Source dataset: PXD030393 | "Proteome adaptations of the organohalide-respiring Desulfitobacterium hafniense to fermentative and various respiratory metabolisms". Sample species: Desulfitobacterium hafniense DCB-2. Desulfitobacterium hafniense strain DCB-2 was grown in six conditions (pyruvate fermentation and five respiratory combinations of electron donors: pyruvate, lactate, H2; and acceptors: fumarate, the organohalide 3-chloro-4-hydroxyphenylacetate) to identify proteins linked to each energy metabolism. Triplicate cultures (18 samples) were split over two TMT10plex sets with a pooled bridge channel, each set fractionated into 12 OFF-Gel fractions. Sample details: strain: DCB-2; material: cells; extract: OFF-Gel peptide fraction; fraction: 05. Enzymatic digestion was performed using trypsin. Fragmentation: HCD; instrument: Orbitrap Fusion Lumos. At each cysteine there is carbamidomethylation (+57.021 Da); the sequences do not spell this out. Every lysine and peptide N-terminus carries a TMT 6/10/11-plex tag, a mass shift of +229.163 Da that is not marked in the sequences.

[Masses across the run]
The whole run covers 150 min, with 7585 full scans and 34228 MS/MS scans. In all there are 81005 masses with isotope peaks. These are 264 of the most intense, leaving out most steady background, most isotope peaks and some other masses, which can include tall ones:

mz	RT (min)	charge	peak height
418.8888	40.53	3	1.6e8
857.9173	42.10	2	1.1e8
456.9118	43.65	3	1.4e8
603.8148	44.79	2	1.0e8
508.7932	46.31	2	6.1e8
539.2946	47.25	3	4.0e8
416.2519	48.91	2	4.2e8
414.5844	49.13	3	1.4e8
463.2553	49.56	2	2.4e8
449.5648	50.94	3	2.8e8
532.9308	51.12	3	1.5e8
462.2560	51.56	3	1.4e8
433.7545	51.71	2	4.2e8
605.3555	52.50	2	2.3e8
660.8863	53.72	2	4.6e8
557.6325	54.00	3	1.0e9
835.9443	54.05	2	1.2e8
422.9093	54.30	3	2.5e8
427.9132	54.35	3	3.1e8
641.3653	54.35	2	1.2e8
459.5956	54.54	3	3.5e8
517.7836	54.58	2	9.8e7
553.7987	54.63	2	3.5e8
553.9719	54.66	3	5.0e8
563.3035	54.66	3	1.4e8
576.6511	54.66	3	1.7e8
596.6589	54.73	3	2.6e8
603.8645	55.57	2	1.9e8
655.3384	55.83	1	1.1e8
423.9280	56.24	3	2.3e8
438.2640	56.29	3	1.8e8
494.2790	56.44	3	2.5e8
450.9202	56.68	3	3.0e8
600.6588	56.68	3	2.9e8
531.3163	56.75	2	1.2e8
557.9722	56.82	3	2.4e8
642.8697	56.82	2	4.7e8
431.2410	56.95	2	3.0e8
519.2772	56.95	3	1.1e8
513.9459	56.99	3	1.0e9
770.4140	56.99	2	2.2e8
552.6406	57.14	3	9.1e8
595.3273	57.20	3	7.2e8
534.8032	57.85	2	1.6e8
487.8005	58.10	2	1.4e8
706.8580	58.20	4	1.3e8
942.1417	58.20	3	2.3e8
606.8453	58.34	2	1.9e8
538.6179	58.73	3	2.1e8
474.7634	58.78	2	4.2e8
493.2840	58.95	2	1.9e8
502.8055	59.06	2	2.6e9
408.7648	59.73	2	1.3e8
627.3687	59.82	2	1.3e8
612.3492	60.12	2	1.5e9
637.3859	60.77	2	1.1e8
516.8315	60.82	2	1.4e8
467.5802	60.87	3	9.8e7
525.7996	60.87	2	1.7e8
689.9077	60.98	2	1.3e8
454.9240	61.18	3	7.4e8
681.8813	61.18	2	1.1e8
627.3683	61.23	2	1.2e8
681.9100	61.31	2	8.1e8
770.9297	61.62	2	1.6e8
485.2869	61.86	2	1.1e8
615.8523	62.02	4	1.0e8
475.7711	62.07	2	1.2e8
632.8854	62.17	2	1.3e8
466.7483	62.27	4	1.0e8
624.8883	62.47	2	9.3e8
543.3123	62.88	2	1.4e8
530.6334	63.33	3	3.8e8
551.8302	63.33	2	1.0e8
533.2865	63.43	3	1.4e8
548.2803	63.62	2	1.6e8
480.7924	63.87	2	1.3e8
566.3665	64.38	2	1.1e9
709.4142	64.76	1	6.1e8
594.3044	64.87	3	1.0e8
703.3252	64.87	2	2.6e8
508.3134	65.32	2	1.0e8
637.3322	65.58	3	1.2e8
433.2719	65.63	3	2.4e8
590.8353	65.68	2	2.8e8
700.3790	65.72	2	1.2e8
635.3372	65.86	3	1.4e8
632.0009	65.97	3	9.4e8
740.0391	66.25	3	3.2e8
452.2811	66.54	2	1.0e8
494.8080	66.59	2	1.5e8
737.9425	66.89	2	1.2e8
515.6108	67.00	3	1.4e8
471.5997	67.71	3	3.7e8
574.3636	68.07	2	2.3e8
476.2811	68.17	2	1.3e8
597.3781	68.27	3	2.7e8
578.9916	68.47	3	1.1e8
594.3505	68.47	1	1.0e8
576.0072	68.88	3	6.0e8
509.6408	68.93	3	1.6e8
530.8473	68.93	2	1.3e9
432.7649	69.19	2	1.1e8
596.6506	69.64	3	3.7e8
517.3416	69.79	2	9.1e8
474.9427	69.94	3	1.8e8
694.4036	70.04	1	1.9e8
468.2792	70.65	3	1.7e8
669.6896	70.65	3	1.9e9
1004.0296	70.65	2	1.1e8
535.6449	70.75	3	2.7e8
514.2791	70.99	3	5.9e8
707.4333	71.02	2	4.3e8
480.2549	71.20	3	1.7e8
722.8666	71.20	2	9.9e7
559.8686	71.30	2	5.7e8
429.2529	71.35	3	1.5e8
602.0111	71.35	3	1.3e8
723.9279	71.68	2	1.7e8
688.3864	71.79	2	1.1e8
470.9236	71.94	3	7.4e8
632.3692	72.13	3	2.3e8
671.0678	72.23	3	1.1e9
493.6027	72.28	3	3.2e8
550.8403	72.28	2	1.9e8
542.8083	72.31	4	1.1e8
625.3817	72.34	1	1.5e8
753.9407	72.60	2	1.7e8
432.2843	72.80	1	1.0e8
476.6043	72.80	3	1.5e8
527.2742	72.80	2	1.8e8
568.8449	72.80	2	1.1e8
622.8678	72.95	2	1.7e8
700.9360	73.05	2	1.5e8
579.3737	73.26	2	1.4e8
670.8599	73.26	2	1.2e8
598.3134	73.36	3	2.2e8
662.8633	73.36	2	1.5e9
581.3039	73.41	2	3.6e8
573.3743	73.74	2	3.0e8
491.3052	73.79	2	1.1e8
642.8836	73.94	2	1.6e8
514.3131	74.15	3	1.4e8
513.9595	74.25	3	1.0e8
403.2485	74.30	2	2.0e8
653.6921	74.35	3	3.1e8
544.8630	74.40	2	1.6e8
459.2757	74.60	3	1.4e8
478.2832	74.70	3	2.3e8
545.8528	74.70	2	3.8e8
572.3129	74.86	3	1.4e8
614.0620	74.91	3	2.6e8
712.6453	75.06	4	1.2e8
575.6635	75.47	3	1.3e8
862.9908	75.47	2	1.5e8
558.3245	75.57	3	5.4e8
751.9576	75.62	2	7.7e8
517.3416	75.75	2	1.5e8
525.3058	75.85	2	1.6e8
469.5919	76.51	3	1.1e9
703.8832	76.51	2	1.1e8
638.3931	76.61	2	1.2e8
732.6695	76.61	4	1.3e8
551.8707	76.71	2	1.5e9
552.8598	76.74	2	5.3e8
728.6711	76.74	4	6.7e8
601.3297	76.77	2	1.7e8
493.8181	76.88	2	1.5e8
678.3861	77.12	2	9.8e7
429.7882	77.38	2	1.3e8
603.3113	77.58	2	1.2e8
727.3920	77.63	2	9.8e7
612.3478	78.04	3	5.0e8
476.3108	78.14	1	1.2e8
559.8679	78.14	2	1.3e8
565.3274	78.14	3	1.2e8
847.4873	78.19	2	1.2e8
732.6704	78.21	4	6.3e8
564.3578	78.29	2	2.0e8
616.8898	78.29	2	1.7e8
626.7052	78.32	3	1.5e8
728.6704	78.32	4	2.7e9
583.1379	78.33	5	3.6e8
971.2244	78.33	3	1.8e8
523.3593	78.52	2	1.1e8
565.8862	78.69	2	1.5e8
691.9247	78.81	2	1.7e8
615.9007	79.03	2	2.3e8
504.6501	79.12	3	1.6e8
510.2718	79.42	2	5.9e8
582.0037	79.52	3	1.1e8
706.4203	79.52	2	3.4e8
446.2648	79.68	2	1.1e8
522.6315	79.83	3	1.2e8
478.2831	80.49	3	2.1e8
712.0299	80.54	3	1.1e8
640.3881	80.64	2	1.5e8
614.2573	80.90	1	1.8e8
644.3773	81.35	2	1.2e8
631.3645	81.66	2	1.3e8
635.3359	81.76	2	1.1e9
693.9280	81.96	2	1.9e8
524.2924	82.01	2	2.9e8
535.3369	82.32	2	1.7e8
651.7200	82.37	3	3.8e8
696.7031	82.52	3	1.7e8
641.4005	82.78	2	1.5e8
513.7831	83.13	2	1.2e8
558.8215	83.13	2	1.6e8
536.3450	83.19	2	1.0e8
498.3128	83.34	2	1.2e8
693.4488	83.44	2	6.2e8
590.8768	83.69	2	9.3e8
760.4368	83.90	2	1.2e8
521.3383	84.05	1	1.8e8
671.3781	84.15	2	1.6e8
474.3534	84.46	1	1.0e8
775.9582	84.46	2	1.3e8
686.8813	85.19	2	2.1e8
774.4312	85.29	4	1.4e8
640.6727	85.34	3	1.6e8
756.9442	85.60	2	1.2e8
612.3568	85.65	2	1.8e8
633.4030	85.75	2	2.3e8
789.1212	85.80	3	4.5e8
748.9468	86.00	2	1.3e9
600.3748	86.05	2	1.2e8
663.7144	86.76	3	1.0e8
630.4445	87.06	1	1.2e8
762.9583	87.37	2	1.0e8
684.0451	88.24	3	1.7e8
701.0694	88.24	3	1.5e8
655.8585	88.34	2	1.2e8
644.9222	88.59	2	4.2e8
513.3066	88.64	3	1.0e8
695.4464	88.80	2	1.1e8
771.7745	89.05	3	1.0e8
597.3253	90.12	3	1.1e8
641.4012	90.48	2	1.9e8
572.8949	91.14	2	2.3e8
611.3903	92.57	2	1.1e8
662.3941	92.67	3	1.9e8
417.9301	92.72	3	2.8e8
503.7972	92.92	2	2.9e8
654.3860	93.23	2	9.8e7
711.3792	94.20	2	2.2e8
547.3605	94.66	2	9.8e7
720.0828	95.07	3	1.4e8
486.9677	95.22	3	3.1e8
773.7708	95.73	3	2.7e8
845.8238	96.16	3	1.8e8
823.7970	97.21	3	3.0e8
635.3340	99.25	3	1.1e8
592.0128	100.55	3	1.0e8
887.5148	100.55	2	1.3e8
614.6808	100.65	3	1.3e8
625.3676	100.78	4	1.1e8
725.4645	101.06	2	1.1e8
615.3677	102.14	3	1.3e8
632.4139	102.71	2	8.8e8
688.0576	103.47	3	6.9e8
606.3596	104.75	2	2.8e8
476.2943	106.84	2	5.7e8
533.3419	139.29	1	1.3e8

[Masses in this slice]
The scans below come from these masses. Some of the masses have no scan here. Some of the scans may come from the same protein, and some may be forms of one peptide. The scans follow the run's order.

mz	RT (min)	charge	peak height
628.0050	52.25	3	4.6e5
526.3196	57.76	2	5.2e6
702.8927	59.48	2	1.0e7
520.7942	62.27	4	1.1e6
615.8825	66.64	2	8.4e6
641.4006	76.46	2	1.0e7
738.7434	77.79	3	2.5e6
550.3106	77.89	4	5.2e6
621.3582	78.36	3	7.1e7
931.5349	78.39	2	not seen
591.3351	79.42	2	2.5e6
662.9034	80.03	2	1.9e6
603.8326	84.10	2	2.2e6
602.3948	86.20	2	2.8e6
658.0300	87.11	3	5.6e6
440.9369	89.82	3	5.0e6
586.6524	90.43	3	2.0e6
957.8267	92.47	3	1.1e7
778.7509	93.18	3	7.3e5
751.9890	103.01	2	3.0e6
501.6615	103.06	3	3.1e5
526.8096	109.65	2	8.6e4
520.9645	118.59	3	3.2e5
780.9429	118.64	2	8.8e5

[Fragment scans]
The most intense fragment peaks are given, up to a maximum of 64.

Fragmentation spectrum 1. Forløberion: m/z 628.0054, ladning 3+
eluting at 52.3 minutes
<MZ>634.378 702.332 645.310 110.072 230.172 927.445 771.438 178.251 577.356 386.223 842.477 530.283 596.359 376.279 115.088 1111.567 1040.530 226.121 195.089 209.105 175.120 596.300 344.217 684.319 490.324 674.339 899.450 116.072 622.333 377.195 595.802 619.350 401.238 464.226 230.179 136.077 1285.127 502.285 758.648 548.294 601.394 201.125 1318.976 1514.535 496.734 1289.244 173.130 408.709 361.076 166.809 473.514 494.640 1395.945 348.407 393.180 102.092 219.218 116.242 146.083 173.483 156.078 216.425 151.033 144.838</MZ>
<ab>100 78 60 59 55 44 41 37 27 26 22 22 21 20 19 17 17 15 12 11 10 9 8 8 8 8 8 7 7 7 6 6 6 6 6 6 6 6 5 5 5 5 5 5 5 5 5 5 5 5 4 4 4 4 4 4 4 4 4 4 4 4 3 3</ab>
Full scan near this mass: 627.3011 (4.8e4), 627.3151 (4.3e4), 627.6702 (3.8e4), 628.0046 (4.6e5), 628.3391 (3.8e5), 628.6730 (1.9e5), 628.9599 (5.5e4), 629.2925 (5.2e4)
Candidate: NGEN[Deamidated]GPQLAHGSNK [99%]
From: Nitrate reductase gamma subunit (Dhaf_0256, B8G0Q5)
Peaks accounted for: 376.279 is y_1+ | 490.324 is y_2+ | 577.356 is y_3+ | 634.378 is y_4+ | 771.438 is y_5+ | 386.223 is y_5++ | 842.477 is y_6+ | 619.350 is y_10++ | 344.217 is b_1+ | 401.238 is b_2+ | 530.283 is b_3+ | 645.310 is b_4+ | 702.332 is b_5+ | 927.445 is b_7+ | 1040.530 is b_8+ | 1111.567 is b_9+ | 684.319 is b_5-H2O+ | 502.285 is a_3+ | 674.339 is a_5+ | 899.450 is a_7+ | 622.333 is prec-NH3+++ | 195.089 is internal HG | 209.105 is internal AH | 226.121 is internal PQ | 110.072 is imm. H | 230.172 is cleaved tag

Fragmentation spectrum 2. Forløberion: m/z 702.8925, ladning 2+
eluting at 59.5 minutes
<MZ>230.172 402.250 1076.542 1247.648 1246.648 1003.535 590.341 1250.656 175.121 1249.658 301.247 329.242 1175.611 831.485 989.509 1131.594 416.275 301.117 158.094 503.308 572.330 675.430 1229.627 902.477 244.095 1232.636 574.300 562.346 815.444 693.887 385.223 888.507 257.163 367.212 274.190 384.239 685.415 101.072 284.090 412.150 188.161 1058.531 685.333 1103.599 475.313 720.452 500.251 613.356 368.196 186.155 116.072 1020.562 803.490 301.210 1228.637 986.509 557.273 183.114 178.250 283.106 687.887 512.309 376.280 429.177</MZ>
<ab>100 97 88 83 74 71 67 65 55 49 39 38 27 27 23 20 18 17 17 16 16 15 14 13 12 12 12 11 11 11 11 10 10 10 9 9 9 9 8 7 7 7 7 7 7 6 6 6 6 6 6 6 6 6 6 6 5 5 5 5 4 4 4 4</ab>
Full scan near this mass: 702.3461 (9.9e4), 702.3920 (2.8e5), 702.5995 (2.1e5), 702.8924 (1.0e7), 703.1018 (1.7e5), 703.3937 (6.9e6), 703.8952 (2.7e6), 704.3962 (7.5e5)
Candidate: VSSSIQGDQVR [99%]
From: Nucleotide-binding protein Dhaf_3127 (Dhaf_3127, B8G089)
Peaks accounted for: 175.121 is y_1+ | 274.190 is y_2+ | 402.250 is y_3+ | 574.300 is y_5+ | 815.444 is y_7+ | 902.477 is y_8+ | 989.509 is y_9+ | 1076.542 is y_10+ | 329.242 is b_1+ | 416.275 is b_2+ | 503.308 is b_3+ | 590.341 is b_4+ | 831.485 is b_6+ | 888.507 is b_7+ | 1003.535 is b_8+ | 1131.594 is b_9+ | 158.094 is y_1-NH3+ | 257.163 is y_2-NH3+ | 384.239 is y_3-H2O+ | 385.223 is y_3-NH3+ | 500.251 is y_4-NH3+ | 557.273 is y_5-NH3+ | 685.333 is y_6-NH3+ | 1058.531 is y_10-H2O+ | 572.330 is b_4-H2O+ | 685.415 is b_5-H2O+ | 986.509 is b_8-NH3+ | 301.247 is a_1+ | 475.313 is a_3+ | 562.346 is a_4+ | 803.490 is a_6+ | 1103.599 is a_9+ | 693.887 is prec-H2O++ | 244.095 is internal DQ | 301.117 is internal QGD | 429.177 is internal QGDQ | 101.072 is imm. Q | 230.172 is cleaved tag

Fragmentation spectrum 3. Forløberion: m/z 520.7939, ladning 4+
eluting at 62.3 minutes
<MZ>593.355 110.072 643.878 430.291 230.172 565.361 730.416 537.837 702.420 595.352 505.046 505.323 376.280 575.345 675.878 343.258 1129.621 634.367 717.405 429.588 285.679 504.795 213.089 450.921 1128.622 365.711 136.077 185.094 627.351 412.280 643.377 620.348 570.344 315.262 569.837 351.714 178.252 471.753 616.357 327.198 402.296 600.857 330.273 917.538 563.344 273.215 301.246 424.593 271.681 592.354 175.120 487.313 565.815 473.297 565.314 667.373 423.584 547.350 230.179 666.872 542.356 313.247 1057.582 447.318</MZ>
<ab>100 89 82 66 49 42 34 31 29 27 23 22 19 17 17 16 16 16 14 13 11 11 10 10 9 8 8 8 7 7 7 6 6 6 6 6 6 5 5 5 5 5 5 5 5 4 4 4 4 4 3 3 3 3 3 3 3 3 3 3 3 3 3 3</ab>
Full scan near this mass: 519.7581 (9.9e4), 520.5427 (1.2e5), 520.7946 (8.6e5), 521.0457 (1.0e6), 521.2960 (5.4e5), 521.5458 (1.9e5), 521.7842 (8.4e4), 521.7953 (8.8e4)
Candidate: LSYHPDKM[Oxidation]EEK [99%]
From: Phosphatidylglycerol lysyltransferase C-terminal domain-containing protein (Dhaf_2382, B8FTH7)
Peaks accounted for: 376.280 is y_1+ | 505.323 is y_2+ | 634.367 is y_3+ | 569.837 is y_5++ | 627.351 is y_6++ | 675.878 is y_7++ | 450.921 is y_7+++ | 343.258 is b_1+ | 430.291 is b_2+ | 593.355 is b_3+ | 730.416 is b_4+ | 365.711 is b_4++ | 471.753 is b_6++ | 487.313 is y_2-H2O+ | 616.357 is y_3-H2O+ | 717.405 is y_4-CH4SO+ | 537.837 is y_5-CH4SO++ | 595.352 is y_6-CH4SO++ | 643.878 is y_7-CH4SO++ | 666.872 is y_7-H2O++ | 412.280 is b_2-H2O+ | 575.345 is b_3-H2O+ | 315.262 is a_1+ | 402.296 is a_2+ | 565.361 is a_3+ | 702.420 is a_4+ | 504.795 is prec-CH4SO++++ | 185.094 is internal PD-CO | 213.089 is internal PD | 473.297 is internal DK | 110.072 is imm. H | 136.077 is imm. Y | 230.172 is cleaved tag | 505.046 is prec-CH4SO++++ 13C | 667.373 is y_7-H2O++ 13C

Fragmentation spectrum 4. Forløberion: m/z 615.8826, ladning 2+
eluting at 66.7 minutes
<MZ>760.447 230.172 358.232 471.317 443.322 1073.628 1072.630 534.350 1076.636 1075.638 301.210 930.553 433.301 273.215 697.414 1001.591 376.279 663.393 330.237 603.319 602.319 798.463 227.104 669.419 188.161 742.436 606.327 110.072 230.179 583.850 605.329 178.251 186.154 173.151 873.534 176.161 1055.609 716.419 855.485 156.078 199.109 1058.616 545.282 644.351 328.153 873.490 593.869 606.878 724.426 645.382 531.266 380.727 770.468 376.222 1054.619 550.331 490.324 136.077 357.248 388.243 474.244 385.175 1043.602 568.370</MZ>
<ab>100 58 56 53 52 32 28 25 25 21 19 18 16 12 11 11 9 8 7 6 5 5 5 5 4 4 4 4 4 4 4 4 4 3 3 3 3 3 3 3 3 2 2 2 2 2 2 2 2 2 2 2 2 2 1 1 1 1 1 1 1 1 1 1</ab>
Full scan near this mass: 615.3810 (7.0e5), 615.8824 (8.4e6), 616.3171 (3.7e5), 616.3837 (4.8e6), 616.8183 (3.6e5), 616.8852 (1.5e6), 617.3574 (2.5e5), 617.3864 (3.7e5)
Candidate: AGLPETGK [99%]
From: DNA-directed RNA polymerase subunit beta (rpoB, B8G1V8)
Peaks accounted for: 376.279 is y_1+ | 433.301 is y_2+ | 534.350 is y_3+ | 663.393 is y_4+ | 760.447 is y_5+ | 380.727 is y_5++ | 873.534 is y_6+ | 930.553 is y_7+ | 301.210 is b_1+ | 358.232 is b_2+ | 471.317 is b_3+ | 568.370 is b_4+ | 697.414 is b_5+ | 798.463 is b_6+ | 855.485 is b_7+ | 645.382 is y_4-H2O+ | 742.436 is y_5-H2O+ | 273.215 is a_1+ | 330.237 is a_2+ | 443.322 is a_3+ | 669.419 is a_5+ | 770.468 is a_6+ | 606.878 is prec-H2O++ | 199.109 is internal PE-CO | 227.104 is internal PE | 328.153 is internal PET | 385.175 is internal PETG | 230.172 is cleaved tag

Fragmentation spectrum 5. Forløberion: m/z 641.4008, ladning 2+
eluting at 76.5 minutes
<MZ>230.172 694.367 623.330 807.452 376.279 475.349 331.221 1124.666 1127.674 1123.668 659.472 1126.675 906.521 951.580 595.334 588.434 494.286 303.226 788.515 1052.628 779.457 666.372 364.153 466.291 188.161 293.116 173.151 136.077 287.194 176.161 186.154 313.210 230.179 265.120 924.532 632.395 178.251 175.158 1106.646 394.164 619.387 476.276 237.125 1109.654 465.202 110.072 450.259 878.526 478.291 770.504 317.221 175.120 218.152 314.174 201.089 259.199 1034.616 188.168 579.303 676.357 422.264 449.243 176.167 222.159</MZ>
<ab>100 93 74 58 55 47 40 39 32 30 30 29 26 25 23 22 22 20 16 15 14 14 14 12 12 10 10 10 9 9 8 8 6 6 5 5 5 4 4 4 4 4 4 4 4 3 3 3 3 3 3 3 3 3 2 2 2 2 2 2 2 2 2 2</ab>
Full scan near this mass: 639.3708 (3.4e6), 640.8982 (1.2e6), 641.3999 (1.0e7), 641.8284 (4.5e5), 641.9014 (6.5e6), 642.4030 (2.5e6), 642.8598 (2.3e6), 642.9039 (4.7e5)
Candidate: TYEAIVK [99%]
From: DNA-directed RNA polymerase subunit beta (rpoB, B8G1V8)
Peaks accounted for: 376.279 is y_1+ | 475.349 is y_2+ | 588.434 is y_3+ | 659.472 is y_4+ | 788.515 is y_5+ | 951.580 is y_6+ | 331.221 is b_1+ | 494.286 is b_2+ | 623.330 is b_3+ | 694.367 is b_4+ | 807.452 is b_5+ | 906.521 is b_6+ | 770.504 is y_5-H2O+ | 476.276 is b_2-H2O+ | 676.357 is b_4-H2O+ | 303.226 is a_1+ | 466.291 is a_2+ | 595.334 is a_3+ | 666.372 is a_4+ | 779.457 is a_5+ | 878.526 is a_6+ | 632.395 is prec-H2O++ | 201.089 is internal EA | 265.120 is internal YE-CO | 293.116 is internal YE | 314.174 is internal EAI | 364.153 is internal YEA | 136.077 is imm. Y | 230.172 is cleaved tag

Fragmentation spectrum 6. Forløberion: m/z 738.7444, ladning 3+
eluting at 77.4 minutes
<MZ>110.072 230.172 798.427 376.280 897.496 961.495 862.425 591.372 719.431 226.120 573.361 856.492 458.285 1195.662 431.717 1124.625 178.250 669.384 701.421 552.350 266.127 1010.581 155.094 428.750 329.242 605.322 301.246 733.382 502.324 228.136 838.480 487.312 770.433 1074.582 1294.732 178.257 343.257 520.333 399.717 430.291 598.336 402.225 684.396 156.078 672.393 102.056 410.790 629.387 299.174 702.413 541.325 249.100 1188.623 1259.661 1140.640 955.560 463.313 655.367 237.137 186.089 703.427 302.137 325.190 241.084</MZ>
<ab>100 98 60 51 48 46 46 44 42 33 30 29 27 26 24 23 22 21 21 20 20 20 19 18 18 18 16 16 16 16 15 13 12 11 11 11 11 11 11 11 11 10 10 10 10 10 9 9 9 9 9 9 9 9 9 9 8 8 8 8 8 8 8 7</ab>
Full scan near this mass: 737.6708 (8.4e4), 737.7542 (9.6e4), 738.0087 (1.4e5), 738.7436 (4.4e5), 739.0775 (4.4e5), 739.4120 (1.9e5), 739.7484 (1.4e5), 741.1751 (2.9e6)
Candidate: no reliable match

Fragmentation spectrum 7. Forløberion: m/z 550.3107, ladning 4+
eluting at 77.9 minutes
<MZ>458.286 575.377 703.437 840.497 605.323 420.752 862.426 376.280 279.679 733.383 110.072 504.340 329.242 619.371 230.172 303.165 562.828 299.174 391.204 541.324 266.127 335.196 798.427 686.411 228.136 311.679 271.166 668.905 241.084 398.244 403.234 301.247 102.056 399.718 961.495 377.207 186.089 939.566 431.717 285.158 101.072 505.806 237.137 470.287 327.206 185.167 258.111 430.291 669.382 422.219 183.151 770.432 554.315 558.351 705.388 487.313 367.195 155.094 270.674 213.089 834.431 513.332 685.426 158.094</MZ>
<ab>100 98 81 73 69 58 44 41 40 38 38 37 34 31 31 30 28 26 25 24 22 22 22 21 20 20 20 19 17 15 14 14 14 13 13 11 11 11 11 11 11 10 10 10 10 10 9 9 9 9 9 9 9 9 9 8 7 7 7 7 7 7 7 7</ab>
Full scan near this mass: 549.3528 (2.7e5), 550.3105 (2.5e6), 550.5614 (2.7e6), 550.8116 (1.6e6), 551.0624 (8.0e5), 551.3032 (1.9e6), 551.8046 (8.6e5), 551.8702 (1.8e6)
Candidate: VEM[Oxidation]QEVINAVHQAQK [99%]
From: Nucleotide-binding protein Dhaf_3127 (Dhaf_3127, B8G089)
Peaks accounted for: 376.280 is y_1+ | 504.340 is y_2+ | 575.377 is y_3+ | 703.437 is y_4+ | 840.497 is y_5+ | 420.752 is y_5++ | 939.566 is y_6+ | 470.287 is y_6++ | 505.806 is y_7++ | 562.828 is y_8++ | 619.371 is y_9++ | 668.905 is y_10++ | 329.242 is b_1+ | 458.286 is b_2+ | 605.323 is b_3+ | 733.383 is b_4+ | 862.426 is b_5+ | 961.495 is b_6+ | 487.313 is y_2-NH3+ | 558.351 is y_3-NH3+ | 279.679 is y_3-NH3++ | 685.426 is y_4-H2O+ | 686.411 is y_4-NH3+ | 554.315 is y_8-NH3++ | 541.324 is b_3-CH4SO+ | 669.382 is b_4-CH4SO+ | 798.427 is b_5-CH4SO+ | 301.247 is a_1+ | 430.291 is a_2+ | 705.388 is a_4+ | 834.431 is a_5+ | 158.094 is internal NA-CO | 186.089 is internal NA | 228.136 is internal IN | 237.137 is internal VH | 258.111 is internal QE | 266.127 is internal HQ | 285.158 is internal NAV | 299.174 is internal INA | 327.206 is internal VIN | 398.244 is internal VINA | 422.219 is internal NAVH | 101.072 is imm. Q | 102.056 is imm. E | 110.072 is imm. H | 230.172 is cleaved tag

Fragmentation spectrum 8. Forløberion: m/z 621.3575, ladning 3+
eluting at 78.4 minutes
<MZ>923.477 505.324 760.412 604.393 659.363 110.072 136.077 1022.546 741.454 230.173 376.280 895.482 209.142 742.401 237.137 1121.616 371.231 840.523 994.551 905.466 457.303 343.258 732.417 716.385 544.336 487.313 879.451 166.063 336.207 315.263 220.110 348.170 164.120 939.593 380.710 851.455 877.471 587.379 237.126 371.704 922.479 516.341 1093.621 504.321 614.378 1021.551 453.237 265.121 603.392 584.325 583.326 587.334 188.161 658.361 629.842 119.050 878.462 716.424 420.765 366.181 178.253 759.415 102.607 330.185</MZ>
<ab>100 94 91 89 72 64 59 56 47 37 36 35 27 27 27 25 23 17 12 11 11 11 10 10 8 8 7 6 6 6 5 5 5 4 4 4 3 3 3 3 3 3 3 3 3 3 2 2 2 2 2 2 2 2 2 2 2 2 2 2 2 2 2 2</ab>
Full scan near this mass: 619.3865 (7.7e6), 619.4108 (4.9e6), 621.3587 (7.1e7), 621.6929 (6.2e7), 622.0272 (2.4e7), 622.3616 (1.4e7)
Candidate: LNSDTYVVHVEK [99%]
From: Phosphatidylglycerol lysyltransferase C-terminal domain-containing protein (Dhaf_2382, B8FTH7)
Peaks accounted for: 376.280 is y_1+ | 505.324 is y_2+ | 604.393 is y_3+ | 741.454 is y_4+ | 371.231 is y_4++ | 840.523 is y_5+ | 420.765 is y_5++ | 939.593 is y_6+ | 343.258 is b_1+ | 457.303 is b_2+ | 544.336 is b_3+ | 659.363 is b_4+ | 760.412 is b_5+ | 923.477 is b_6+ | 1022.546 is b_7+ | 1121.616 is b_8+ | 629.842 is b_9++ | 487.313 is y_2-H2O+ | 742.401 is b_5-H2O+ | 905.466 is b_6-H2O+ | 315.263 is a_1+ | 516.341 is a_3+ | 732.417 is a_5+ | 895.482 is a_6+ | 994.551 is a_7+ | 1093.621 is a_8+ | 209.142 is internal VH-CO | 237.126 is internal TY-CO | 237.137 is internal VH | 265.121 is internal TY | 336.207 is internal VVH | 348.170 is internal HVE-H2O | 366.181 is internal HVE | 110.072 is imm. H | 136.077 is imm. Y | 230.173 is cleaved tag

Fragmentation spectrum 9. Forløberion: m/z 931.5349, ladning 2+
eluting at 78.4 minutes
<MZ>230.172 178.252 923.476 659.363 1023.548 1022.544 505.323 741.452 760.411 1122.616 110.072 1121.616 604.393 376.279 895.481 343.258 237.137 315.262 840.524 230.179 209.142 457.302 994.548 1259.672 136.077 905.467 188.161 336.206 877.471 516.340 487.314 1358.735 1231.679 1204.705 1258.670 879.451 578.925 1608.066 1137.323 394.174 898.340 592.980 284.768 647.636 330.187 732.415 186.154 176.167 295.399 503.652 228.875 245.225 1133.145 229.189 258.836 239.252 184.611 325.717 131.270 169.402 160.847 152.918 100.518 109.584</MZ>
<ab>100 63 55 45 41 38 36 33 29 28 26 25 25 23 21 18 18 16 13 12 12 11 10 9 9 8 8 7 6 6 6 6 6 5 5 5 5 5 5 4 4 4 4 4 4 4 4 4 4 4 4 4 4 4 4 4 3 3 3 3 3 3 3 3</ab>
The same neutral mass as scan 8, in a different charge state and at about the same time. The peaks in common include that scan's b_6+, b_7+, b_8+, y_1+, y_2+, y_3+, y_4+ and y_5+.
Candidate: LNSDTYVVHVEK [99%]
From: Phosphatidylglycerol lysyltransferase C-terminal domain-containing protein (Dhaf_2382, B8FTH7)
Peaks accounted for: 376.279 is y_1+ | 505.323 is y_2+ | 604.393 is y_3+ | 741.452 is y_4+ | 840.524 is y_5+ | 343.258 is b_1+ | 457.302 is b_2+ | 659.363 is b_4+ | 760.411 is b_5+ | 923.476 is b_6+ | 1022.544 is b_7+ | 1121.616 is b_8+ | 1258.670 is b_9+ | 487.314 is y_2-H2O+ | 905.467 is b_6-H2O+ | 315.262 is a_1+ | 516.340 is a_3+ | 732.415 is a_5+ | 895.481 is a_6+ | 994.548 is a_7+ | 209.142 is internal VH-CO | 237.137 is internal VH | 336.206 is internal VVH | 110.072 is imm. H | 136.077 is imm. Y | 230.172 is cleaved tag | 1023.548 is b_7+ 13C | 1122.616 is b_8+ 13C

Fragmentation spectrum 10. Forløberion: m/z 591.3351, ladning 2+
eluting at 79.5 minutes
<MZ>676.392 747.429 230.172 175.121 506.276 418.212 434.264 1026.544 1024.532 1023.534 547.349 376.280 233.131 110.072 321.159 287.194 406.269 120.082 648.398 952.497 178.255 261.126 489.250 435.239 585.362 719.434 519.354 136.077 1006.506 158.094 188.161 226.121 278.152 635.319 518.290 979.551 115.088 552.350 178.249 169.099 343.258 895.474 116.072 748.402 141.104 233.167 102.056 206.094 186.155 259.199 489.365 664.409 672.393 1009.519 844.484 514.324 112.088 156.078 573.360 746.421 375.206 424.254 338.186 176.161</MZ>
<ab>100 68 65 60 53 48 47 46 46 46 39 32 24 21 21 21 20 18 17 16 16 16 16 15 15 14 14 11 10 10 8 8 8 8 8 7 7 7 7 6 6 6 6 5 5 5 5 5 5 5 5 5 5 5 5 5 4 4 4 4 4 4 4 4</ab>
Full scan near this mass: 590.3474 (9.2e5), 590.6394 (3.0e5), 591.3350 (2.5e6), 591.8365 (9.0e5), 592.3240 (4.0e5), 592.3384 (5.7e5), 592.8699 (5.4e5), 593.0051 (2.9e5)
Candidate: GFIEAPYR [99%]
From: DNA-directed RNA polymerase subunit beta (rpoB, B8G1V8)
Peaks accounted for: 175.121 is y_1+ | 338.186 is y_2+ | 435.239 is y_3+ | 506.276 is y_4+ | 635.319 is y_5+ | 748.402 is y_6+ | 895.474 is y_7+ | 287.194 is b_1+ | 434.264 is b_2+ | 547.349 is b_3+ | 676.392 is b_4+ | 747.429 is b_5+ | 844.484 is b_6+ | 158.094 is y_1-NH3+ | 321.159 is y_2-NH3+ | 418.212 is y_3-NH3+ | 489.250 is y_4-NH3+ | 259.199 is a_1+ | 406.269 is a_2+ | 519.354 is a_3+ | 648.398 is a_4+ | 719.434 is a_5+ | 141.104 is internal AP-CO | 169.099 is internal AP | 233.131 is internal PY-CO | 261.126 is internal PY | 102.056 is imm. E | 112.088 is imm. R-NH3 | 120.082 is imm. F | 136.077 is imm. Y | 230.172 is cleaved tag

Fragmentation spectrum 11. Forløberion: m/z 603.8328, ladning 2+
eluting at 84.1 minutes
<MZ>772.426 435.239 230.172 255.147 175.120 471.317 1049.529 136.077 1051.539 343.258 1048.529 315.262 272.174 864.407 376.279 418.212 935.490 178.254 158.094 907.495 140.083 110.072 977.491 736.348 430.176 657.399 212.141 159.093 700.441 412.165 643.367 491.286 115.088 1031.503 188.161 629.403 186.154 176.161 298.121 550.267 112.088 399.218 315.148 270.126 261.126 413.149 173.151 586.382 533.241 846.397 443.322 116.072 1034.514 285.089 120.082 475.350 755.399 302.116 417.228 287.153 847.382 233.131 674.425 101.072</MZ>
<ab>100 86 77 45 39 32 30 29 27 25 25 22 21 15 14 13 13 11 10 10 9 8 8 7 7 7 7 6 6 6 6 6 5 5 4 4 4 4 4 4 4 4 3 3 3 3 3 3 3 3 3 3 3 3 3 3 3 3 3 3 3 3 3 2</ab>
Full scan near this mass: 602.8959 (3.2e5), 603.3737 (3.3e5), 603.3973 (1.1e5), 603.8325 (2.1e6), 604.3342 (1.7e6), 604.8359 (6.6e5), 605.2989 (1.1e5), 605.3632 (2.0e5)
Candidate: unknown

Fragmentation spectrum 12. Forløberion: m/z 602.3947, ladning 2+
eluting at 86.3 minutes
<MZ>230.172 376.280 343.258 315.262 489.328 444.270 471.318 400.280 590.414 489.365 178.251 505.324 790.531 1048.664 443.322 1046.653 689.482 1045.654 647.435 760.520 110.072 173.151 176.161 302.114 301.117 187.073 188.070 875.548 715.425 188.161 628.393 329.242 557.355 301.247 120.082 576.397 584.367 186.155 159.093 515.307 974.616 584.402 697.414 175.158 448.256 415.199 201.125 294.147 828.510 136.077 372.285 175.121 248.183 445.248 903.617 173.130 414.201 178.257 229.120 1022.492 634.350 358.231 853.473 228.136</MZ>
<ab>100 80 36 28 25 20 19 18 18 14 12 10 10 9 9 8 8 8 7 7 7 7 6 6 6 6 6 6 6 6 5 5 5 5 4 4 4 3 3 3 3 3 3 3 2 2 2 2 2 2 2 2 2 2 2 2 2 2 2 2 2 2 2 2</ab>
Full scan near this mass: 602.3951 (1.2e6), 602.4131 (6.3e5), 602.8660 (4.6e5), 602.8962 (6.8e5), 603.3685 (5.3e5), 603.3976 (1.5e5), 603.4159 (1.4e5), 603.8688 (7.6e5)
Candidate: VDIASIK [90%]
From: Nitrate reductase gamma subunit (Dhaf_0256, B8G0Q5)
Peaks accounted for: 376.280 is y_1+ | 489.365 is y_2+ | 576.397 is y_3+ | 647.435 is y_4+ | 760.520 is y_5+ | 875.548 is y_6+ | 329.242 is b_1+ | 444.270 is b_2+ | 557.355 is b_3+ | 628.393 is b_4+ | 715.425 is b_5+ | 828.510 is b_6+ | 697.414 is b_5-H2O+ | 301.247 is a_1+ | 230.172 is cleaved tag

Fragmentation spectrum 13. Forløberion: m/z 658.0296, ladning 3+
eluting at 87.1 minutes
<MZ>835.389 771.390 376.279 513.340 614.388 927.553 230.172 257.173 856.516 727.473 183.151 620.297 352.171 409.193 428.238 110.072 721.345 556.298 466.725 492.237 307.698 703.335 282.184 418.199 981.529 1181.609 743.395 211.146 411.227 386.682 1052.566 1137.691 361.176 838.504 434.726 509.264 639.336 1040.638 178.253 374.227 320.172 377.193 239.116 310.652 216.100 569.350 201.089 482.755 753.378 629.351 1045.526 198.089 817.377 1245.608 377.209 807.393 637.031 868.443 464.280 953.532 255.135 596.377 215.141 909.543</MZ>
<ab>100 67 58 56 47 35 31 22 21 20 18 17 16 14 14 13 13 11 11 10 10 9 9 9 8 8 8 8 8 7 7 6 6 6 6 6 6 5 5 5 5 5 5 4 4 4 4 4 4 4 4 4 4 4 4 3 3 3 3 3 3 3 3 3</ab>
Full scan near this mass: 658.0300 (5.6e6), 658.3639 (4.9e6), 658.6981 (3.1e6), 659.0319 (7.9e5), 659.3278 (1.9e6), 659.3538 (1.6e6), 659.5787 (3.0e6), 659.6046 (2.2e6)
Candidate: M[Oxidation]DQTNPLAELTHK [99%]
From: DNA-directed RNA polymerase subunit beta (rpoB, B8G1V8)
Peaks accounted for: 376.279 is y_1+ | 513.340 is y_2+ | 257.173 is y_2++ | 614.388 is y_3+ | 307.698 is y_3++ | 727.473 is y_4+ | 856.516 is y_5+ | 927.553 is y_6+ | 464.280 is y_6++ | 1040.638 is y_7+ | 1137.691 is y_8+ | 569.350 is y_8++ | 377.209 is b_1+ | 492.237 is b_2+ | 620.297 is b_3+ | 721.345 is b_4+ | 835.389 is b_5+ | 1045.526 is b_7+ | 1245.608 is b_9+ | 596.377 is y_3-H2O+ | 838.504 is y_5-H2O+ | 909.543 is y_6-H2O+ | 428.238 is b_2-CH4SO+ | 556.298 is b_3-CH4SO+ | 703.335 is b_4-H2O+ | 771.390 is b_5-CH4SO+ | 817.377 is b_5-H2O+ | 868.443 is b_6-CH4SO+ | 981.529 is b_7-CH4SO+ | 1052.566 is b_8-CH4SO+ | 1181.609 is b_9-CH4SO+ | 807.393 is a_5+ | 183.151 is internal PL-CO | 198.089 is internal TN-H2O | 201.089 is internal AE | 211.146 is internal PL | 215.141 is internal LT | 216.100 is internal TN | 239.116 is internal TH | 282.184 is internal PLA | 411.227 is internal PLAE | 110.072 is imm. H | 230.172 is cleaved tag

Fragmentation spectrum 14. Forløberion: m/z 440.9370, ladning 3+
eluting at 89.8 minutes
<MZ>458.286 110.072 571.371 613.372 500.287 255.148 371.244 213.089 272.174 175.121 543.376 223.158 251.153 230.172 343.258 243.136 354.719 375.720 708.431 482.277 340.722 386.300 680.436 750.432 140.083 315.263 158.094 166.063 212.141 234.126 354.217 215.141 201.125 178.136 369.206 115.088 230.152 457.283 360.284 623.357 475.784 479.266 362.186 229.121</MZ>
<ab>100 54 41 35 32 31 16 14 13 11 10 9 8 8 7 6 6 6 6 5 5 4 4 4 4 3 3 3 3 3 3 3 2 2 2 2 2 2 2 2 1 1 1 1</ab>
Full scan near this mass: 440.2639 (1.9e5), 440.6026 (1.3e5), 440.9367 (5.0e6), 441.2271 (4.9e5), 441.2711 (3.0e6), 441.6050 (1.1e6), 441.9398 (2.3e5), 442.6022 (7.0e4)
Candidate: LDLHIEVPR [99%]
From: Mg chelatase, subunit ChlI (Dhaf_3733, B8FRI9)
Peaks accounted for: 175.121 is y_1+ | 272.174 is y_2+ | 371.244 is y_3+ | 500.287 is y_4+ | 613.372 is y_5+ | 750.432 is y_6+ | 375.720 is y_6++ | 343.258 is b_1+ | 458.286 is b_2+ | 571.371 is b_3+ | 708.431 is b_4+ | 354.719 is b_4++ | 475.784 is b_6++ | 158.094 is y_1-NH3+ | 255.148 is y_2-NH3+ | 354.217 is y_3-NH3+ | 482.277 is y_4-H2O+ | 315.263 is a_1+ | 543.376 is a_3+ | 680.436 is a_4+ | 201.125 is internal DL-CO | 215.141 is internal IE-CO | 223.158 is internal LH-CO | 229.121 is internal DL | 243.136 is internal IE | 251.153 is internal LH | 479.266 is internal DLHI | 110.072 is imm. H | 230.172 is cleaved tag

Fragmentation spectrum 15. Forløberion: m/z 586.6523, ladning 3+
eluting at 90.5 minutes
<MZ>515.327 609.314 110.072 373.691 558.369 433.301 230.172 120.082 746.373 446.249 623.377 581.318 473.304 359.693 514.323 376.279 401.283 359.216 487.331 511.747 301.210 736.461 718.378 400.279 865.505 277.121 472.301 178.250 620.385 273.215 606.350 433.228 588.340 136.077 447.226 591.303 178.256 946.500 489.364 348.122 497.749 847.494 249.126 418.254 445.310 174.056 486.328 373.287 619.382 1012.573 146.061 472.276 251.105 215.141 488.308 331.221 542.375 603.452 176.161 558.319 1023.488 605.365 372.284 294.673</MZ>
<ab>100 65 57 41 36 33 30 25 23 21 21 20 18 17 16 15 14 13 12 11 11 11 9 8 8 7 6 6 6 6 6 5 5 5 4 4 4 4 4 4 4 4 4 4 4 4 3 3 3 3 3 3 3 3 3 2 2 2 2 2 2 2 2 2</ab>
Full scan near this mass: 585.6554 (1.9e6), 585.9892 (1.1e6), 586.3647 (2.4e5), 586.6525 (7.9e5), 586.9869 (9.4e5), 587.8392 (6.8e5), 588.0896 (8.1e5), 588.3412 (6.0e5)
Candidate: ESYHFEIW[Trp->Kynurenin]GK [90%]
From: Threonine aldolase (Dhaf_1081, B8FZR7)
Peaks accounted for: 376.279 is y_1+ | 433.301 is y_2+ | 623.377 is y_3+ | 736.461 is y_4+ | 865.505 is y_5+ | 1012.573 is y_6+ | 359.216 is b_1+ | 446.249 is b_2+ | 609.314 is b_3+ | 746.373 is b_4+ | 373.691 is b_4++ | 447.226 is b_5++ | 511.747 is b_6++ | 605.365 is y_3-H2O+ | 606.350 is y_3-NH3+ | 847.494 is y_5-H2O+ | 591.303 is b_3-H2O+ | 331.221 is a_1+ | 418.254 is a_2+ | 581.318 is a_3+ | 718.378 is a_4+ | 249.126 is internal FE-CO | 251.105 is internal SY | 277.121 is internal FE | 110.072 is imm. H | 120.082 is imm. F | 136.077 is imm. Y | 230.172 is cleaved tag

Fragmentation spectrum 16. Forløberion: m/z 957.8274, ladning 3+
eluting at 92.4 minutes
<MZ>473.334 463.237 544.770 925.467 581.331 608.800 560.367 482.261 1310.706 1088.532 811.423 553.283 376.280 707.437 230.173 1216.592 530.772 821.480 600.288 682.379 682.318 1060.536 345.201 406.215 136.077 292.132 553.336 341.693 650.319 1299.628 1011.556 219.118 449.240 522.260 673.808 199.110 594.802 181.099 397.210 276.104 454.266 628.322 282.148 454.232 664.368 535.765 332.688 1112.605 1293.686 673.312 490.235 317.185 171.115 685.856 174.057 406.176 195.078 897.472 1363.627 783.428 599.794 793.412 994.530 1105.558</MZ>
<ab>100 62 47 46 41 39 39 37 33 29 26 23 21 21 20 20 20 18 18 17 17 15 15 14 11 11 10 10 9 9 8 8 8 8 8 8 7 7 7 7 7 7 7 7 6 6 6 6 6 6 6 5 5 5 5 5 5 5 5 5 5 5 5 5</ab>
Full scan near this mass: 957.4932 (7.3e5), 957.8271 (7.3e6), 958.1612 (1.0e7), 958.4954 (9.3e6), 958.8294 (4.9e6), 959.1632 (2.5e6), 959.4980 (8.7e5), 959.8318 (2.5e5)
Candidate: no reliable match

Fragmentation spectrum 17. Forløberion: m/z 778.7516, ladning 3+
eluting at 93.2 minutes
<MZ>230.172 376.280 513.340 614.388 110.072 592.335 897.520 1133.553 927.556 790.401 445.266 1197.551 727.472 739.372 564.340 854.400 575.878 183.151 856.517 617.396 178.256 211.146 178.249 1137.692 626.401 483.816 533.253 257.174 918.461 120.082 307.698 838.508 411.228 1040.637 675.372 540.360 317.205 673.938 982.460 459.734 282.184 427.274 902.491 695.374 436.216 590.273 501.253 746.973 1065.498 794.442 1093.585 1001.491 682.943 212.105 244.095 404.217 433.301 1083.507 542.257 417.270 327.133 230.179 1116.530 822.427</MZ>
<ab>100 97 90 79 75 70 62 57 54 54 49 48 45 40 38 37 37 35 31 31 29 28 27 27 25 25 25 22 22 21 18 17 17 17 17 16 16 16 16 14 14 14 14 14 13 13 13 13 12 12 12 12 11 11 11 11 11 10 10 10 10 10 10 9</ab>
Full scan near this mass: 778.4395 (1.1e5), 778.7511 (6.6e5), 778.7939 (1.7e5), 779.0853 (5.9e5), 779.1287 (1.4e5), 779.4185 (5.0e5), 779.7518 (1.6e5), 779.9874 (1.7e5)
Compared with scan 13, the neutral mass is about 362.17 Da heavier. Shared peaks include scan 13's y_2++, y_3+, y_3++, y_4+, y_5+, y_6+, y_7+ and y_8+. Shifted by that mass: that scan's b_1+ to 739.372 (b_4+ here), b_2+ to 854.400 (b_5+ here), b_3+ to 982.460 (b_6+ here), b_4+ to 1083.507 (b_7+ here), b_5+ to 1197.551 (b_8+ here).
Candidate: SQFM[Oxidation]DQTNPLAELTHK [99%]
From: DNA-directed RNA polymerase subunit beta (rpoB, B8G1V8)
Peaks accounted for: 376.280 is y_1+ | 513.340 is y_2+ | 257.174 is y_2++ | 614.388 is y_3+ | 307.698 is y_3++ | 727.472 is y_4+ | 856.517 is y_5+ | 927.556 is y_6+ | 1040.637 is y_7+ | 1137.692 is y_8+ | 317.205 is b_1+ | 445.266 is b_2+ | 592.335 is b_3+ | 739.372 is b_4+ | 854.400 is b_5+ | 982.460 is b_6+ | 1083.507 is b_7+ | 1197.551 is b_8+ | 838.508 is y_5-H2O+ | 675.372 is b_4-CH4SO+ | 790.401 is b_5-CH4SO+ | 918.461 is b_6-CH4SO+ | 1065.498 is b_7-H2O+ | 1133.553 is b_8-CH4SO+ | 417.270 is a_2+ | 564.340 is a_3+ | 183.151 is internal PL-CO | 211.146 is internal PL | 212.105 is internal NP | 244.095 is internal DQ | 282.184 is internal PLA | 411.228 is internal PLAE | 110.072 is imm. H | 120.082 is imm. F | 230.172 is cleaved tag

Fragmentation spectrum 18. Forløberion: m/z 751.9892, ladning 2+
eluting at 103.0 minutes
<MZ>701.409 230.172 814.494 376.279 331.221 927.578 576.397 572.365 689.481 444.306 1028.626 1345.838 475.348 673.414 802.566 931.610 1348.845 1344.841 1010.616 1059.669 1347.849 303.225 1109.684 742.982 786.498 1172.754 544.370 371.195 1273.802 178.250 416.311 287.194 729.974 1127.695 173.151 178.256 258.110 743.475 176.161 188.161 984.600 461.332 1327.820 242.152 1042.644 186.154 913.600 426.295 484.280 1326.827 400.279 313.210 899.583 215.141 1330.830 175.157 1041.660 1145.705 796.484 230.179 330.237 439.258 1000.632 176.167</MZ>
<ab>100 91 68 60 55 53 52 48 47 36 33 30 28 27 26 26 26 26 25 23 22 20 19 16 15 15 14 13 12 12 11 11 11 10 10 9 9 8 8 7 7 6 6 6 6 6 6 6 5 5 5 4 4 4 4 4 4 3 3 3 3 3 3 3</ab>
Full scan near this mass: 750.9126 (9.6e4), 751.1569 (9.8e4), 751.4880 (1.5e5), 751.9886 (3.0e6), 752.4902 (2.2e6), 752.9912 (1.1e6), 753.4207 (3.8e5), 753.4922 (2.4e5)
Candidate: TLQEILTVK [99%]
From: DNA-directed RNA polymerase subunit beta (rpoB, B8G1V8)
Peaks accounted for: 376.279 is y_1+ | 475.348 is y_2+ | 576.397 is y_3+ | 689.481 is y_4+ | 802.566 is y_5+ | 931.610 is y_6+ | 1059.669 is y_7+ | 1172.754 is y_8+ | 331.221 is b_1+ | 444.306 is b_2+ | 572.365 is b_3+ | 701.409 is b_4+ | 814.494 is b_5+ | 927.578 is b_6+ | 1028.626 is b_7+ | 1127.695 is b_8+ | 913.600 is y_6-H2O+ | 1041.660 is y_7-H2O+ | 1042.644 is y_7-NH3+ | 426.295 is b_2-H2O+ | 796.484 is b_5-H2O+ | 1010.616 is b_7-H2O+ | 1109.684 is b_8-H2O+ | 303.225 is a_1+ | 416.311 is a_2+ | 544.370 is a_3+ | 673.414 is a_4+ | 786.498 is a_5+ | 899.583 is a_6+ | 1000.632 is a_7+ | 742.982 is prec-H2O++ | 743.475 is prec-NH3++ | 215.141 is internal LT | 242.152 is internal LQ | 258.110 is internal QE | 371.195 is internal LQE | 484.280 is internal LQEI | 230.172 is cleaved tag

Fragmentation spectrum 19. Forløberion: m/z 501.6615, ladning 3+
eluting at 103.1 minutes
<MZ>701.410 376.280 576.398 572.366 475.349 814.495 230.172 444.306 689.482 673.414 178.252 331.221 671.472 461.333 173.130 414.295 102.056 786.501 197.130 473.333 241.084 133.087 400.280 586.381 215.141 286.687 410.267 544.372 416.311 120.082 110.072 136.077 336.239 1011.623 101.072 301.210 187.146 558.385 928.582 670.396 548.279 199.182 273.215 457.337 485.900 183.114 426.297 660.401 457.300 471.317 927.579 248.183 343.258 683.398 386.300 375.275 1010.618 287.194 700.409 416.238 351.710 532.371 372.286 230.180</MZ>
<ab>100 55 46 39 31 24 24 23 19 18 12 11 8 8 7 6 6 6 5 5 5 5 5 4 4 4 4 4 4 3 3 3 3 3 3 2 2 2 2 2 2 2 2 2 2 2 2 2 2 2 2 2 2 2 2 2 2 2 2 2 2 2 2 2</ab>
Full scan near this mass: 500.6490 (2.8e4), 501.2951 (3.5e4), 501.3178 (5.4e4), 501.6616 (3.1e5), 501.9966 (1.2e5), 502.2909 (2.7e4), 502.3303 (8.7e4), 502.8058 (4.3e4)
Same neutral mass as scan 18, at another charge and at about the same time. The peaks in common include scan 18's b_3+, b_4+, b_5+, b_6+, y_1+, y_2+, y_3+ and y_4+.
Candidate: TLQEILTVK [99%]
From: DNA-directed RNA polymerase subunit beta (rpoB, B8G1V8)
Peaks accounted for: 376.280 is y_1+ | 475.349 is y_2+ | 576.398 is y_3+ | 689.482 is y_4+ | 331.221 is b_1+ | 444.306 is b_2+ | 572.366 is b_3+ | 701.410 is b_4+ | 814.495 is b_5+ | 927.579 is b_6+ | 457.337 is y_2-H2O+ | 558.385 is y_3-H2O+ | 671.472 is y_4-H2O+ | 336.239 is y_4-H2O++ | 457.300 is y_6-H2O++ | 426.297 is b_2-H2O+ | 683.398 is b_4-H2O+ | 1010.618 is b_7-H2O+ | 416.311 is a_2+ | 544.372 is a_3+ | 673.414 is a_4+ | 786.501 is a_5+ | 187.146 is internal LT-CO | 197.130 is internal LT-H2O | 215.141 is internal LT | 101.072 is imm. Q | 102.056 is imm. E | 230.172 is cleaved tag

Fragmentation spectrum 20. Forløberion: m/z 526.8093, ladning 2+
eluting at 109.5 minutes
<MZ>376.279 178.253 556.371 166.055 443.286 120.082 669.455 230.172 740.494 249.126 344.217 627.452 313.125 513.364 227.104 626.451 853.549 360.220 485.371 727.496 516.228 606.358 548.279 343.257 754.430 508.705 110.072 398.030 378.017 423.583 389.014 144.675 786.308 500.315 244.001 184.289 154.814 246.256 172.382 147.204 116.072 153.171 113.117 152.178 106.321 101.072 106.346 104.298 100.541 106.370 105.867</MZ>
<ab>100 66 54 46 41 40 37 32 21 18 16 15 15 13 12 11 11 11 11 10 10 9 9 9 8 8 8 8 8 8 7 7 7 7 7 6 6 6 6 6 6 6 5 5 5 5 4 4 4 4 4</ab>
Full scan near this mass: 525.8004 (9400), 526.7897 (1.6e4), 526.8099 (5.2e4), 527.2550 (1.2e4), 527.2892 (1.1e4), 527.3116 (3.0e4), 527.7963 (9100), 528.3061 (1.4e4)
Candidate: NVLIAFM[Oxidation] [99%]
From: DNA-directed RNA polymerase subunit beta (rpoB, B8G1V8)
Peaks accounted for: 166.055 is y_1+ | 313.125 is y_2+ | 344.217 is b_1+ | 443.286 is b_2+ | 556.371 is b_3+ | 669.455 is b_4+ | 740.494 is b_5+ | 249.126 is y_2-CH4SO+ | 120.082 is imm. F | 230.172 is cleaved tag

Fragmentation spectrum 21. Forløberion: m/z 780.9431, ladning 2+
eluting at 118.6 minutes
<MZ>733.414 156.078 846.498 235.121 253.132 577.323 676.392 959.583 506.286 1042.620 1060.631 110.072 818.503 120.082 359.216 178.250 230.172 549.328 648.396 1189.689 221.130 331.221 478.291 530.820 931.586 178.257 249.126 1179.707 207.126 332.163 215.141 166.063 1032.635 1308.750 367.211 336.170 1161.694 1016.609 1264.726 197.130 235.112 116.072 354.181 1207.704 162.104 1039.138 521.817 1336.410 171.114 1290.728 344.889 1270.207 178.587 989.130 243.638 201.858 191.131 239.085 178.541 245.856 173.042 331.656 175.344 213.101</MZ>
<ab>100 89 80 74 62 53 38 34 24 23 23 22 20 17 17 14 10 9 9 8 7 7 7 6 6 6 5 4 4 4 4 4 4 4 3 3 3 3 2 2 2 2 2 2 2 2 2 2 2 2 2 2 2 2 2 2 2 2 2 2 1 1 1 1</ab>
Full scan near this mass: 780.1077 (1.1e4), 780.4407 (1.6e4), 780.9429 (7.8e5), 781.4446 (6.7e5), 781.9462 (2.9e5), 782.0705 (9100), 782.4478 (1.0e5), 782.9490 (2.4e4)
Candidate: EFAVGLLTFTPH [99%]
From: Nitrate reductase gamma subunit (Dhaf_0256, B8G0Q5)
Peaks accounted for: 156.078 is y_1+ | 253.132 is y_2+ | 354.181 is y_3+ | 359.216 is b_1+ | 506.286 is b_2+ | 577.323 is b_3+ | 676.392 is b_4+ | 733.414 is b_5+ | 846.498 is b_6+ | 959.583 is b_7+ | 1060.631 is b_8+ | 1207.704 is b_9+ | 1308.750 is b_10+ | 235.121 is y_2-H2O+ | 336.170 is y_3-H2O+ | 1042.620 is b_8-H2O+ | 1189.689 is b_9-H2O+ | 331.221 is a_1+ | 478.291 is a_2+ | 549.328 is a_3+ | 648.396 is a_4+ | 818.503 is a_6+ | 931.586 is a_7+ | 1032.635 is a_8+ | 1179.707 is a_9+ | 171.114 is internal AV | 197.130 is internal LT-H2O | 215.141 is internal LT | 221.130 is internal TF-CO | 249.126 is internal TF | 110.072 is imm. H | 120.082 is imm. F | 230.172 is cleaved tag

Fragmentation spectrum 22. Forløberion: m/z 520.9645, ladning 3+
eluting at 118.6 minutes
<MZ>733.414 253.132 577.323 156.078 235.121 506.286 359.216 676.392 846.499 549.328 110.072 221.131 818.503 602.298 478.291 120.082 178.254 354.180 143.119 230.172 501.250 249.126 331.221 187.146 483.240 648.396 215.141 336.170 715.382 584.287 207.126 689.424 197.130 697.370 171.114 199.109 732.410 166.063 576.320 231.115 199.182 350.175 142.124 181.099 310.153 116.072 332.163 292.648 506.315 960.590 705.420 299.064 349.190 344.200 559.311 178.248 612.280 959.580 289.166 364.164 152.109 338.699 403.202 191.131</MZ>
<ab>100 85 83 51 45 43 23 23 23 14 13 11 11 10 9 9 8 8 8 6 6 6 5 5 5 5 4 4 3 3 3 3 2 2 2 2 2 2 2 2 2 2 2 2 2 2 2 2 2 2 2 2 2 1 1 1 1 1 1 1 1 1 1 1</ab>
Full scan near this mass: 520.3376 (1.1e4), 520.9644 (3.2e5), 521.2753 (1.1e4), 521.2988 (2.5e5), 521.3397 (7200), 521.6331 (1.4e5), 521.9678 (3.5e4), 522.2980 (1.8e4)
Same neutral mass as scan 21, at another charge and at about the same time. Shared peaks include that scan's b_3+, b_4+, b_5+, b_6+, b_7+, y_1+, y_2+ and y_3+.
Candidate: EFAVGLLTFTPH [99%]
From: Nitrate reductase gamma subunit (Dhaf_0256, B8G0Q5)
Peaks accounted for: 156.078 is y_1+ | 253.132 is y_2+ | 354.180 is y_3+ | 501.250 is y_4+ | 602.298 is y_5+ | 715.382 is y_6+ | 359.216 is b_1+ | 506.286 is b_2+ | 577.323 is b_3+ | 676.392 is b_4+ | 733.414 is b_5+ | 846.499 is b_6+ | 959.580 is b_7+ | 235.121 is y_2-H2O+ | 336.170 is y_3-H2O+ | 483.240 is y_4-H2O+ | 584.287 is y_5-H2O+ | 292.648 is y_5-H2O++ | 697.370 is y_6-H2O+ | 349.190 is y_6-H2O++ | 559.311 is b_3-H2O+ | 331.221 is a_1+ | 478.291 is a_2+ | 549.328 is a_3+ | 648.396 is a_4+ | 705.420 is a_5+ | 818.503 is a_6+ | 143.119 is internal AV-CO | 171.114 is internal AV | 181.099 is internal TP-H2O | 187.146 is internal LT-CO | 197.130 is internal LT-H2O | 199.109 is internal TP | 215.141 is internal LT | 221.131 is internal TF-CO | 231.115 is internal TF-H2O | 249.126 is internal TF | 332.163 is internal TFT-H2O | 350.175 is internal TFT | 110.072 is imm. H | 120.082 is imm. F | 230.172 is cleaved tag | 960.590 is b_7+ 13C

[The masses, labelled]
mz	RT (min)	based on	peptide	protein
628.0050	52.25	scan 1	NGEN[Deamidated]GPQLAHGSNK	Nitrate reductase gamma subunit (B8G0Q5)
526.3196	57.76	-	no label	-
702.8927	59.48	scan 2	VSSSIQGDQVR	Dhaf_3127
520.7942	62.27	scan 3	LSYHPDKM[Oxidation]EEK	Phosphatidylglycerol lysyltransferase C-terminal domain-containing protein (B8FTH7)
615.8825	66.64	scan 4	AGLPETGK	rpoB
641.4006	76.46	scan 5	TYEAIVK	rpoB
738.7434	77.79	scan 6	no label	-
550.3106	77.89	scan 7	VEM[Oxidation]QEVINAVHQAQK	Dhaf_3127
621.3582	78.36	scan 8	LNSDTYVVHVEK	Phosphatidylglycerol lysyltransferase C-terminal domain-containing protein (B8FTH7)
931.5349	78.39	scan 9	LNSDTYVVHVEK	Phosphatidylglycerol lysyltransferase C-terminal domain-containing protein (B8FTH7)
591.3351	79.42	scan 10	GFIEAPYR	rpoB
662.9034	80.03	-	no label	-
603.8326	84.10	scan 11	no label	-
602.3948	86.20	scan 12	VDIASIK	Nitrate reductase gamma subunit (B8G0Q5)
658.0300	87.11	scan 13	M[Oxidation]DQTNPLAELTHK	rpoB
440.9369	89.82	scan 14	LDLHIEVPR	Mg chelatase, subunit ChlI (B8FRI9)
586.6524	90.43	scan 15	ESYHFEIW[Trp->Kynurenin]GK	Threonine aldolase (B8FZR7)
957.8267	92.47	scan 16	no label	-
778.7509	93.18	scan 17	SQFM[Oxidation]DQTNPLAELTHK	rpoB
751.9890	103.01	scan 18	TLQEILTVK	rpoB
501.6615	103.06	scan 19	TLQEILTVK	rpoB
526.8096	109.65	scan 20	NVLIAFM[Oxidation]	rpoB
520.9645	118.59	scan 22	EFAVGLLTFTPH	Nitrate reductase gamma subunit (B8G0Q5)
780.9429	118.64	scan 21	EFAVGLLTFTPH	Nitrate reductase gamma subunit (B8G0Q5)

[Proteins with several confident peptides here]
- Scans 1, 12, 21 and 22: 3 peptides of Nitrate reductase gamma subunit (Dhaf_0256, B8G0Q5). These scans cover residues 113-126 and 230-248 of its 333 residues.
- Scans 2 and 7: 2 peptides of Nucleotide-binding protein Dhaf_3127 (Dhaf_3127, B8G089). These scans cover residues 13-27 and 122-132 of its 163 residues.
- Scans 3, 8 and 9: 2 peptides of Phosphatidylglycerol lysyltransferase C-terminal domain-containing protein (Dhaf_2382, B8FTH7). These scans cover residues 225-236 and 282-292 of its 299 residues.
- Scans 4, 5, 10, 13, 17, 18, 19 and 20: 7 peptides of DNA-directed RNA polymerase subunit beta (rpoB, B8G1V8). These scans cover residues 380-395, 453-460, 660-666, 909-916, 993-1001 and 1011-1017 of its 1115 residues.